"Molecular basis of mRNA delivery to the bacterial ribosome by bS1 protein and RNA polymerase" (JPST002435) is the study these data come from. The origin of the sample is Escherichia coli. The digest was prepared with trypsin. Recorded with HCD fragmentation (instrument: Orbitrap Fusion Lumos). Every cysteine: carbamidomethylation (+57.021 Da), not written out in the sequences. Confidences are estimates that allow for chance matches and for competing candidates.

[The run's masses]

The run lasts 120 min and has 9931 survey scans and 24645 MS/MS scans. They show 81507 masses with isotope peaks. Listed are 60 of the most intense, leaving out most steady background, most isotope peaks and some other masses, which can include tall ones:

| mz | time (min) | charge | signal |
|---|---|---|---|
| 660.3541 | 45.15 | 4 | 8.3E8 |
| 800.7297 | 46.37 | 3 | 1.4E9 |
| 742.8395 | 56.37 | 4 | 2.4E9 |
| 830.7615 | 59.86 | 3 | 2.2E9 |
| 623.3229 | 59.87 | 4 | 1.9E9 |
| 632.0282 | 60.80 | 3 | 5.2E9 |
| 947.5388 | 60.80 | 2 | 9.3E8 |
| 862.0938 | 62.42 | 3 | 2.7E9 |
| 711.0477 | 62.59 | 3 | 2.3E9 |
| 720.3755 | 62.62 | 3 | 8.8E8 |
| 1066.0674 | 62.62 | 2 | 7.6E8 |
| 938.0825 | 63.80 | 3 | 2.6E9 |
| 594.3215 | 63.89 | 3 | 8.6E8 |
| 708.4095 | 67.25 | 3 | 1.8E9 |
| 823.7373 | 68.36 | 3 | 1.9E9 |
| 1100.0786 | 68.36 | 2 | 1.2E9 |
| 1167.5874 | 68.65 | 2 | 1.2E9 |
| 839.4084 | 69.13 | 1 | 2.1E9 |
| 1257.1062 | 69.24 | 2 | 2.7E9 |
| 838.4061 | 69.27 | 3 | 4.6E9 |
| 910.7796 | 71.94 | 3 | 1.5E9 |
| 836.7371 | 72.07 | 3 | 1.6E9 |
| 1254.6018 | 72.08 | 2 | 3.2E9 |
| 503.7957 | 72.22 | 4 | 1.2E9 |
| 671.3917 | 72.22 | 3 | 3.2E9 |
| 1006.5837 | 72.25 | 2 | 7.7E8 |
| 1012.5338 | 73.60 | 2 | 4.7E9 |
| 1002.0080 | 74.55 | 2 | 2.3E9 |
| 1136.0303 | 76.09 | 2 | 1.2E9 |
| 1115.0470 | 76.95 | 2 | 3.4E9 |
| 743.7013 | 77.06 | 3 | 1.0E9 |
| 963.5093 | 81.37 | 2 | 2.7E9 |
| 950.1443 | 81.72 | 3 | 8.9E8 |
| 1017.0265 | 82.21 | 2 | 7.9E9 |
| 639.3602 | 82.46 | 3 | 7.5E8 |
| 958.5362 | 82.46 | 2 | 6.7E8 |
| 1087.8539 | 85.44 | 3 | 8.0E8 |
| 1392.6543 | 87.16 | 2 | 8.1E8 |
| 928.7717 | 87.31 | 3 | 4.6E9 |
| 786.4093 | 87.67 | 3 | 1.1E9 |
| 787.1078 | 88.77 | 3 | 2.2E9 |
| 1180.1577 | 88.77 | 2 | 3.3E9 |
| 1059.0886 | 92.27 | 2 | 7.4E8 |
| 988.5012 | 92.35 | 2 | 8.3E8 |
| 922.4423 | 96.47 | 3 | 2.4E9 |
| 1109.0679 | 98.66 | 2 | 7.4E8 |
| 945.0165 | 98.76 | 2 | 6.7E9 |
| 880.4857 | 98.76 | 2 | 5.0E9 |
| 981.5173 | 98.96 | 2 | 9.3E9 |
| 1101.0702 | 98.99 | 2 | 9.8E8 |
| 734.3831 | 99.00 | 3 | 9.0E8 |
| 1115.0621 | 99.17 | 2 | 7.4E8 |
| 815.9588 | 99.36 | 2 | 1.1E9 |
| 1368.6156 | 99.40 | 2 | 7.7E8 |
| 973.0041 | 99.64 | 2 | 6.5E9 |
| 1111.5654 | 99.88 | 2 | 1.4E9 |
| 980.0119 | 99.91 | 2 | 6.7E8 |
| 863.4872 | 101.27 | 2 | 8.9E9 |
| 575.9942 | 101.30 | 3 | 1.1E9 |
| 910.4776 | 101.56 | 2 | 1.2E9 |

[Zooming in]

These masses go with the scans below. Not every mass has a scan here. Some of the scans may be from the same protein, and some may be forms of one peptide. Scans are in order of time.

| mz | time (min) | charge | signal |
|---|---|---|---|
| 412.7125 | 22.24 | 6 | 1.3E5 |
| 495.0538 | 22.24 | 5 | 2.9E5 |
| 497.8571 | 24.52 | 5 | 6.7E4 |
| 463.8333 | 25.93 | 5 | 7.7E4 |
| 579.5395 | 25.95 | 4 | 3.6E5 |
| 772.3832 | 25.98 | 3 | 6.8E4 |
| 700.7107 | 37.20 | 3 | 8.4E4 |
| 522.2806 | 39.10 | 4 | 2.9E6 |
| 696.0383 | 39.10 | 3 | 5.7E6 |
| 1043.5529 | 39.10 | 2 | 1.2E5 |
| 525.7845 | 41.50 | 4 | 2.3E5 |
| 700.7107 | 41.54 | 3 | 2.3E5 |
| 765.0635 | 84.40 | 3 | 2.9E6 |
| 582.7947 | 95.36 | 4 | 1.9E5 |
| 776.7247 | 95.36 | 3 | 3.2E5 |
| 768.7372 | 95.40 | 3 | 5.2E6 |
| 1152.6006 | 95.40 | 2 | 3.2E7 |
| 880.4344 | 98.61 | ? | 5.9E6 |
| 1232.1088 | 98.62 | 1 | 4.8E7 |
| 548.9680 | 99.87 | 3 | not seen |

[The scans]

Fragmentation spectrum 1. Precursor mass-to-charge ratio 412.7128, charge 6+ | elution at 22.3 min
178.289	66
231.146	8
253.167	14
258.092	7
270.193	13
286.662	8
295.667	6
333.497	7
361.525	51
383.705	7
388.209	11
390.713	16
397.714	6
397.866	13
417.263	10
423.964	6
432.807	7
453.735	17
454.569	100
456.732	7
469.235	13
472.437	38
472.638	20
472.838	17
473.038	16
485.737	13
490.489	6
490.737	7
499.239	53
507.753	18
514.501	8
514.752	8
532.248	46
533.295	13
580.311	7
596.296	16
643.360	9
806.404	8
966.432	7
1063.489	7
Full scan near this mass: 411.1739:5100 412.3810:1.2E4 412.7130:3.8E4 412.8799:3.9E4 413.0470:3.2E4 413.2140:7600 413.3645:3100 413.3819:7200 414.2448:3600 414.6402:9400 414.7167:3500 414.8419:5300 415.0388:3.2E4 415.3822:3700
Rank 1: IRFPEHCGIGIKPCSEEGTKR [almost certain]
From: Isocitrate dehydrogenase [NADP] (icd, P08200)
Peak identities: 231.146 -> y4^2+; 295.667 -> y5^2+; 806.404 -> y7; 966.432 -> y8; 1063.489 -> y9; 532.248 -> y9^2+; 596.296 -> y10^2+; 397.866 -> y10^3+; 454.569 -> y12^3+; 270.193 -> b2; 417.263 -> b3; 643.360 -> b5; 390.713 -> b6^2+; 499.239 -> b8^2+; 286.662 -> y5-H2O^2+; 253.167 -> b2-NH3; 258.092 -> int PC

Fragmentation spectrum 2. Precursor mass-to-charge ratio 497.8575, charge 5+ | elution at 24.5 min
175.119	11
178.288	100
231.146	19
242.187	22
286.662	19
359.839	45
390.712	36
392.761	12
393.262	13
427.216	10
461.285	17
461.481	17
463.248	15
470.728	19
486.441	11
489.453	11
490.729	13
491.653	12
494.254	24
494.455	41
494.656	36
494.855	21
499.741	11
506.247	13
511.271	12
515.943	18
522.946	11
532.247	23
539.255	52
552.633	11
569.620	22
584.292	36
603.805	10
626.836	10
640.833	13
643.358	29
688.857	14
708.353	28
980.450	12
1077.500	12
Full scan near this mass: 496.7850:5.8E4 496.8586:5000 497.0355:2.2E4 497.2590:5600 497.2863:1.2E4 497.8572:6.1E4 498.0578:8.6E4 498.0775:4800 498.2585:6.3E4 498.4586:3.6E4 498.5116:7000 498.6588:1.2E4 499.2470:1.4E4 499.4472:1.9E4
Rank 1: IRFPEHCGIGIKPCSEE[+14.0157]GTKR [less likely]; alternatively IRFPEHCGIGIKPCSE[+14.0157]EGTKR [less likely]
Too few site-determining ions to place the modification firmly.
From: Isocitrate dehydrogenase [NADP] (icd, P08200), if the peptide is right
Peak identities (best match): 175.119 -> y1; 461.285 -> y4; 231.146 -> y4^2+; 980.450 -> y8; 490.729 -> y8^2+; 1077.500 -> y9; 539.255 -> y9^2+; 359.839 -> y9^3+; 515.943 -> y14^3+; 643.358 -> b5; 390.712 -> b6^2+; 470.728 -> b7^2+; 584.292 -> b10^2+; 640.833 -> b11^2+; 494.254 -> prec-H2O^5+; 494.455 -> prec-NH3^5+; 242.187 -> int IK; 494.656 -> prec-NH3^5+ M+1; 494.855 -> prec-NH3^5+ M+2

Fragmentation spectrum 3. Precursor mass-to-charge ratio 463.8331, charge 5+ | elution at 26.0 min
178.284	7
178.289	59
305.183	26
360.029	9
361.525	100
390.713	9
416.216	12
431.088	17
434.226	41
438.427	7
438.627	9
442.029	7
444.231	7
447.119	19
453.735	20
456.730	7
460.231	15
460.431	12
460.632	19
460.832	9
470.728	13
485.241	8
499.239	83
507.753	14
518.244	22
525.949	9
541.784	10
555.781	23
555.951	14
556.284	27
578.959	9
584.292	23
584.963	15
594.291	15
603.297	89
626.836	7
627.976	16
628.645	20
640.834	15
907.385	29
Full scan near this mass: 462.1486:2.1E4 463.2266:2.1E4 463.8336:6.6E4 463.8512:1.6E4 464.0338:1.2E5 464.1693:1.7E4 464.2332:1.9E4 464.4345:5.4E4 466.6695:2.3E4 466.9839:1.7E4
Against scan 1, the neutral mass is about 156.10 Da lighter. Shared peaks include that scan's b6^2+ and b8^2+. Shifted by that mass, divided by the ion's charge: that scan's y9 to 907.385 (y8 here), y10^2+ to 518.244 (y9^2+ here).
Rank 1: IRFPEHCGIGIKPCSEEGTK [almost certain]
From: Isocitrate dehydrogenase [NADP] (icd, P08200)
Peak identities: 305.183 -> y3; 434.226 -> y4; 907.385 -> y8; 518.244 -> y9^2+; 603.297 -> y11^2+; 390.713 -> b6^2+; 470.728 -> b7^2+; 499.239 -> b8^2+; 555.781 -> b9^2+; 584.292 -> b10^2+; 640.834 -> b11^2+; 555.951 -> b14^3+; 584.963 -> b15^3+; 627.976 -> b16^3+; 416.216 -> y4-H2O; 594.291 -> y11-H2O^2+; 460.231 -> prec-H2O^5+; 460.431 -> prec-NH3^5+; 460.632 -> prec-NH3^5+ M+1; 460.832 -> prec-NH3^5+ M+2; 556.284 -> b14^3+ M+1

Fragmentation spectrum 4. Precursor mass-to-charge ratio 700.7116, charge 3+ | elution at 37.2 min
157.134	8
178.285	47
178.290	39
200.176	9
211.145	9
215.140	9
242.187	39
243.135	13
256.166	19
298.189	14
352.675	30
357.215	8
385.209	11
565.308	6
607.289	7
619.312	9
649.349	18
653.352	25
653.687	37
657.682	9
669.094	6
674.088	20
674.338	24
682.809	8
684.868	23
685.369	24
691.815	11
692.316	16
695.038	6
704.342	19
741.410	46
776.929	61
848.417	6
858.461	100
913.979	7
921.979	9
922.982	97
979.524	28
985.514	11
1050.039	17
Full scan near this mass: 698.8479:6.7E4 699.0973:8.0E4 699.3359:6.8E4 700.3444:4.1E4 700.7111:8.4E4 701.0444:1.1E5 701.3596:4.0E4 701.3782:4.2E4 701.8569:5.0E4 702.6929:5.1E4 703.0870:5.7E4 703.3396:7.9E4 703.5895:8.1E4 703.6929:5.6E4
Rank 1: none found

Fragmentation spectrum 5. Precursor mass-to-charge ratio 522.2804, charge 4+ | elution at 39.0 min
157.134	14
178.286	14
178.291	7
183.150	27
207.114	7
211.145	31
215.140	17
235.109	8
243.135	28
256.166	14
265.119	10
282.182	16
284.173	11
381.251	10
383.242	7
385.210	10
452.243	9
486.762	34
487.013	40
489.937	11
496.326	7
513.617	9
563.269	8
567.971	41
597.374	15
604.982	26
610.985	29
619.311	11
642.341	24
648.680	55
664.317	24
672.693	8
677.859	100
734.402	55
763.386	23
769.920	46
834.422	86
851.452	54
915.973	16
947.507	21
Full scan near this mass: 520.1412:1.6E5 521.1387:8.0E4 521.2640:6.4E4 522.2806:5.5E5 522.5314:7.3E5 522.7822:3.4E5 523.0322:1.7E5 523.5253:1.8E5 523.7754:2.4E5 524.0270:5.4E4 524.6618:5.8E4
Rank 1: AAIEYAIANDRDSVTLVHK [almost certain]
From: Isocitrate dehydrogenase [NADP] (icd, P08200)
Peak identities: 284.173 -> y2; 383.242 -> y3; 496.326 -> y4; 597.374 -> y5; 642.341 -> y11^2+; 677.859 -> y12^2+; 452.243 -> y12^3+; 734.402 -> y13^2+; 489.937 -> y13^3+; 769.920 -> y14^2+; 513.617 -> y14^3+; 851.452 -> y15^2+; 567.971 -> y15^3+; 915.973 -> y16^2+; 610.985 -> y16^3+; 648.680 -> y17^3+; 486.762 -> y17^4+; 256.166 -> b3; 385.210 -> b4; 619.311 -> b6; 207.114 -> int YA-CO; 215.140 -> int TL; 235.109 -> int YA; 243.135 -> int IE; 487.013 -> y17^4+ M+1

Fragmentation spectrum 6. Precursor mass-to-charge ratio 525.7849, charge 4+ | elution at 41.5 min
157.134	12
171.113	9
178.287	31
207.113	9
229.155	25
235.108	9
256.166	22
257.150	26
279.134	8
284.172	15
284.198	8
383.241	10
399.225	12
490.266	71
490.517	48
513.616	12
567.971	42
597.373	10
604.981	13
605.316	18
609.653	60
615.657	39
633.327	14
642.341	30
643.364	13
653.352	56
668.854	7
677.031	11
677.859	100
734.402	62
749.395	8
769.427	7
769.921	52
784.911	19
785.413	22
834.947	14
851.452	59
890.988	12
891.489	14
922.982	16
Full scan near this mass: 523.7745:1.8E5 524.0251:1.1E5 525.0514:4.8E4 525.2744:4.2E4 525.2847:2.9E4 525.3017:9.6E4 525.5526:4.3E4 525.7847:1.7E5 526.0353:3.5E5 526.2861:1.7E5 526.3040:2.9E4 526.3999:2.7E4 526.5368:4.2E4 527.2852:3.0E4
Against scan 5, this peptide measures about 14.02 Da heavier. Shared peaks include that scan's y5, y11^2+, y12^2+, y13^2+, y14^2+, y14^3+, y15^2+ and y15^3+. Shifted by that mass, divided by the ion's charge: scan 5's b4 to 399.225, b6 to 633.327, y16^2+ to 922.982, y16^3+ to 615.657, y17^3+ to 653.352.
Rank 1: AAIE[+14.0157]YAIANDRDSVTLVHK [highly likely]
From: Isocitrate dehydrogenase [NADP] (icd, P08200)
Peak identities: 284.172 -> y2; 383.241 -> y3; 597.373 -> y5; 642.341 -> y11^2+; 677.859 -> y12^2+; 734.402 -> y13^2+; 769.921 -> y14^2+; 513.616 -> y14^3+; 851.452 -> y15^2+; 567.971 -> y15^3+; 922.982 -> y16^2+; 615.657 -> y16^3+; 653.352 -> y17^3+; 490.266 -> y17^4+; 677.031 -> y18^3+; 256.166 -> b3; 399.225 -> b4; 633.327 -> b6; 668.854 -> y12-H2O^2+; 207.113 -> int YA-CO; 229.155 -> int IE[+14.0157]-CO; 235.108 -> int YA; 257.150 -> int IE[+14.0157]; 490.517 -> y17^4+ M+1

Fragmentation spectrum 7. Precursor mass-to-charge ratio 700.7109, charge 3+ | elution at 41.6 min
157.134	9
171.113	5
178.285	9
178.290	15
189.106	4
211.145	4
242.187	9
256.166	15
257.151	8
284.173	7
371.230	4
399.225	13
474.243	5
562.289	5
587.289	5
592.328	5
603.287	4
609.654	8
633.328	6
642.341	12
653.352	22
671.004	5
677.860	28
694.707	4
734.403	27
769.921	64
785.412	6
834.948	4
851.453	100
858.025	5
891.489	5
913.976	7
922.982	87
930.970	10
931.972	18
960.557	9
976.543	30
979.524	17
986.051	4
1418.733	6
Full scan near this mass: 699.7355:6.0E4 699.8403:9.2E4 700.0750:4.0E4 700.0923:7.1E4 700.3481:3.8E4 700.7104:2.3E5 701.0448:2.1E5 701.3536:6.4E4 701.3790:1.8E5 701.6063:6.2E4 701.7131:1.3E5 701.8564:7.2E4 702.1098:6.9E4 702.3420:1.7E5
Rank 1: AAIE[+14.0157]YAIANDRDSVTLVHK [about even]
From: Isocitrate dehydrogenase [NADP] (icd, P08200), if the peptide is right
Peak identities: 284.173 -> y2; 642.341 -> y11^2+; 677.860 -> y12^2+; 734.403 -> y13^2+; 769.921 -> y14^2+; 851.453 -> y15^2+; 922.982 -> y16^2+; 979.524 -> y17^2+; 653.352 -> y17^3+; 256.166 -> b3; 399.225 -> b4; 562.289 -> b5; 633.328 -> b6; 913.976 -> y16-H2O^2+; 371.230 -> a4; 694.707 -> prec-H2O^3+; 257.151 -> int IE[+14.0157]

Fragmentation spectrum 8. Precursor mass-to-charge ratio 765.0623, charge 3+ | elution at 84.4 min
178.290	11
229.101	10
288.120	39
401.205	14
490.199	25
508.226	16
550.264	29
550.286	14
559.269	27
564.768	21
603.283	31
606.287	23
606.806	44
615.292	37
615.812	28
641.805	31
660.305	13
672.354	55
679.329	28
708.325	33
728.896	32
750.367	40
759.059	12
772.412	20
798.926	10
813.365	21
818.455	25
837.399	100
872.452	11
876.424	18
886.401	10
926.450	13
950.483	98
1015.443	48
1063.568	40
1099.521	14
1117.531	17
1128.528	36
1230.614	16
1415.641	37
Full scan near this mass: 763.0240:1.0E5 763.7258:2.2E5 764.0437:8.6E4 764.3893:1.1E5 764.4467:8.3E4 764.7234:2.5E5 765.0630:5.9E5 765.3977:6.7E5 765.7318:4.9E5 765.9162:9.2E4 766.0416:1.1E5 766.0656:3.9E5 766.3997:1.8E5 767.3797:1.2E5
Rank 1: YAGQDKVNPGSIILSAEMMLR [highly likely]
From: Isocitrate dehydrogenase [NADP] (icd, P08200)
Peak identities: 550.286 -> y4; 679.329 -> y5; 750.367 -> y6; 837.399 -> y7; 950.483 -> y8; 1063.568 -> y9; 876.424 -> b8; 1117.531 -> b11; 559.269 -> b11^2+; 1230.614 -> b12; 615.812 -> b12^2+; 672.354 -> b13^2+; 728.896 -> b14^2+; 772.412 -> b15^2+; 872.452 -> b17^2+; 1099.521 -> b11-H2O; 550.264 -> b11-H2O^2+; 606.806 -> b12-H2O^2+; 798.926 -> b16-H2O^2+; 759.059 -> prec-H2O^3+; 288.120 -> int SAE; 401.205 -> int LSAE

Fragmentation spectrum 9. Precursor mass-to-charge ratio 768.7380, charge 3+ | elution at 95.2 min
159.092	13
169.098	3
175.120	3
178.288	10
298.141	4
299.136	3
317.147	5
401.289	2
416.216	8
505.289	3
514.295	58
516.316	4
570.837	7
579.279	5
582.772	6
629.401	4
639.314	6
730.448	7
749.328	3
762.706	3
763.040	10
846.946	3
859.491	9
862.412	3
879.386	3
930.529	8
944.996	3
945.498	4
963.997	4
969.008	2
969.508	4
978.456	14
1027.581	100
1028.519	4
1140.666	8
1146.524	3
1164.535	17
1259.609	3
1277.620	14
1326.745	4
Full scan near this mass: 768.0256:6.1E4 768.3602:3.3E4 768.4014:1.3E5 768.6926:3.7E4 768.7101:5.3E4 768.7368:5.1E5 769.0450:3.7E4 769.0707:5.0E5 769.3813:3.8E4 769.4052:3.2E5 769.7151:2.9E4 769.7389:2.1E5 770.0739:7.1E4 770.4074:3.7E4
Rank 1: STQVYGQDVWLPAETLDLIR [almost certain]
From: Isocitrate dehydrogenase [NADP] (icd, P08200)
Peak identities: 175.120 -> y1; 401.289 -> y3; 516.316 -> y4; 629.401 -> y5; 730.448 -> y6; 859.491 -> y7; 930.529 -> y8; 1027.581 -> y9; 514.295 -> y9^2+; 1140.666 -> y10; 570.837 -> y10^2+; 1326.745 -> y11; 944.996 -> y16^2+; 317.147 -> b3; 416.216 -> b4; 579.279 -> b5; 879.386 -> b8; 978.456 -> b9; 1164.535 -> b10; 1277.620 -> b11; 505.289 -> y9-H2O^2+; 299.136 -> b3-H2O; 1146.524 -> b10-H2O; 1259.609 -> b11-H2O; 169.098 -> int PA; 298.141 -> int PAE; 159.092 -> imm. W; 945.498 -> y16^2+ M+1

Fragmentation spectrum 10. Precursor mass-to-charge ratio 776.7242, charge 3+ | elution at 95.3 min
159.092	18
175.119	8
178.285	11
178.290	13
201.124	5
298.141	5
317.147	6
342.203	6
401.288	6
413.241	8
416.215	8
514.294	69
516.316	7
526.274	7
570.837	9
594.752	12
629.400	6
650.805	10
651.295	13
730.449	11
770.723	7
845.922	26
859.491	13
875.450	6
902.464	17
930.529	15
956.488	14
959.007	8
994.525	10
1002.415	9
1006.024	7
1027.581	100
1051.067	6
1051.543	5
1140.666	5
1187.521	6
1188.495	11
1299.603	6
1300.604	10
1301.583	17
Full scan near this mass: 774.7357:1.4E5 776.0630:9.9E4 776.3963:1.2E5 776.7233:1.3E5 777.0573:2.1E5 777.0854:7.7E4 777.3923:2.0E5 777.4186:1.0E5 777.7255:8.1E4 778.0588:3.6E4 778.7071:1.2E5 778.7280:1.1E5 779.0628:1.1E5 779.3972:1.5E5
Compared with scan 9, the neutral mass is about 23.96 Da heavier. The peaks in common include that scan's y5, y6, y7, y8, y9, y9^2+, y10 and y10^2+. Shifted by that mass: scan 9's b9 to 1002.415, b10 to 1188.495, b11 to 1301.583.
Rank 1: STQVYGQDVWLPAETLDLIR + an aluminium ion in place of three protons (+23.958 Da) (site open) [highly likely]
From: Isocitrate dehydrogenase [NADP] (icd, P08200)
Peak identities: 175.119 -> y1; 401.288 -> y3; 516.316 -> y4; 629.400 -> y5; 730.449 -> y6; 859.491 -> y7; 930.529 -> y8; 1027.581 -> y9; 514.294 -> y9^2+; 1140.666 -> y10; 570.837 -> y10^2+; 875.450 -> y15^2+; 317.147 -> b3; 416.215 -> b4; 1002.415 -> b9; 1188.495 -> b10; 1301.583 -> b11; 770.723 -> prec-H2O^3+; 298.141 -> int PAE; 342.203 -> int LDL; 159.092 -> imm. W

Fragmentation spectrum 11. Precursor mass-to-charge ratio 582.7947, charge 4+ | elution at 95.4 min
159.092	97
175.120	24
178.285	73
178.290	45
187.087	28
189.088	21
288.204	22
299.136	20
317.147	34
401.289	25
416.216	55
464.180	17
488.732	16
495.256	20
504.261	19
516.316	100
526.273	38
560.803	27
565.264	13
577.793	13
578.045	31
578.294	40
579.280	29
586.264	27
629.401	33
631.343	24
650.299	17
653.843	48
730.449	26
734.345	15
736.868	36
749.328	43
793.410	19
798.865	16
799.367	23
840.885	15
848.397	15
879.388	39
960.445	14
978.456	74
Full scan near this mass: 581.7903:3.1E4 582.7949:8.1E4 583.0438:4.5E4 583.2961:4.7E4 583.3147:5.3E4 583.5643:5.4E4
Same neutral mass as scan 10, at another charge and at about the same time. A modification may sit on another residue here, which would move the fragments between the two sites. The peaks in common include scan 10's b3, b4, y1, y3, y4, y5 and y6.
Rank 1: STQVYGQDVWLPAETLDLIR, carrying an aluminium ion in place of three protons (+23.958 Da) at an undetermined site [highly likely]
From: Isocitrate dehydrogenase [NADP] (icd, P08200)
Peak identities: 175.120 -> y1; 288.204 -> y2; 401.289 -> y3; 516.316 -> y4; 629.401 -> y5; 730.449 -> y6; 526.273 -> y9^2+; 189.088 -> b2; 317.147 -> b3; 416.216 -> b4; 579.280 -> b5; 879.388 -> b8; 978.456 -> b9; 299.136 -> b3-H2O; 960.445 -> b9-H2O; 578.294 -> prec-H2O^4+; 464.180 -> int YGQD; 159.092 -> imm. W

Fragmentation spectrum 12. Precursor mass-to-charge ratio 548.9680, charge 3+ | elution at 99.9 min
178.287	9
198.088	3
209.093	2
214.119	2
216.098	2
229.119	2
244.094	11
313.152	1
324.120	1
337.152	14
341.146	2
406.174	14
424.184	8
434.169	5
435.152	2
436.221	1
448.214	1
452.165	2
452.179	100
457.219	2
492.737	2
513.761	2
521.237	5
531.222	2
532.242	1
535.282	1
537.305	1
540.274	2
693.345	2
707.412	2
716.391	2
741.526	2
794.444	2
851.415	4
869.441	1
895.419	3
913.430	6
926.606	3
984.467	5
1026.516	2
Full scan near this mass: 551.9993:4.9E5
Rank 1: unidentified

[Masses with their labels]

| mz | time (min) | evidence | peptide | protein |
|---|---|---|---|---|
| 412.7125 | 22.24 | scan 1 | IRFPEHCGIGIKPCSEEGTKR | icd |
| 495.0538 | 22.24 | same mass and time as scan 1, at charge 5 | IRFPEHCGIGIKPCSEEGTKR | icd |
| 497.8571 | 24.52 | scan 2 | IRFPEHCGIGIKPCSEE[+14.0157]GTKR (only a guess) | icd, if the peptide is right |
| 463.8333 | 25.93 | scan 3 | IRFPEHCGIGIKPCSEEGTK | icd |
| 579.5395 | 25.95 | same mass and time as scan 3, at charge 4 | IRFPEHCGIGIKPCSEEGTK | icd |
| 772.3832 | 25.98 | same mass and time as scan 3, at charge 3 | IRFPEHCGIGIKPCSEEGTK | icd |
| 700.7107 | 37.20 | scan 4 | no label | - |
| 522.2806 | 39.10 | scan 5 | AAIEYAIANDRDSVTLVHK | icd |
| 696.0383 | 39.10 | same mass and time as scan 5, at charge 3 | AAIEYAIANDRDSVTLVHK | icd |
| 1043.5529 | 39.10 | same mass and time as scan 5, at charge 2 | AAIEYAIANDRDSVTLVHK | icd |
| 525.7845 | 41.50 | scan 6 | AAIE[+14.0157]YAIANDRDSVTLVHK | icd |
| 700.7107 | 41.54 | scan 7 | AAIE[+14.0157]YAIANDRDSVTLVHK (only a guess) | icd, if the peptide is right |
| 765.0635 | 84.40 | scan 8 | YAGQDKVNPGSIILSAEMMLR | icd |
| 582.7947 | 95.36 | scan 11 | STQVYGQDVWLPAETLDLIR and an aluminium ion in place of three protons (+23.958 Da), position not fixed by the fragments | icd |
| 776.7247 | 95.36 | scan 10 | STQVYGQDVWLPAETLDLIR plus an aluminium ion in place of three protons (+23.958 Da), site not determined | icd |
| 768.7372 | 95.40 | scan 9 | STQVYGQDVWLPAETLDLIR | icd |
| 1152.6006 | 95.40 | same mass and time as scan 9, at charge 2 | STQVYGQDVWLPAETLDLIR | icd |
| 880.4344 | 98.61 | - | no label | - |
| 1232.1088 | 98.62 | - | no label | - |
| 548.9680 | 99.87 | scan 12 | no label | - |

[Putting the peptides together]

- Scans 1, 3, 5, 6, 8, 9, 10 and 11: 5 peptides of Isocitrate dehydrogenase [NADP] (icd, P08200). These scans cover residues 74-93, 188-208, 212-230 and 345-365 of its 416 residues. Scans 2 and 7 may belong here too.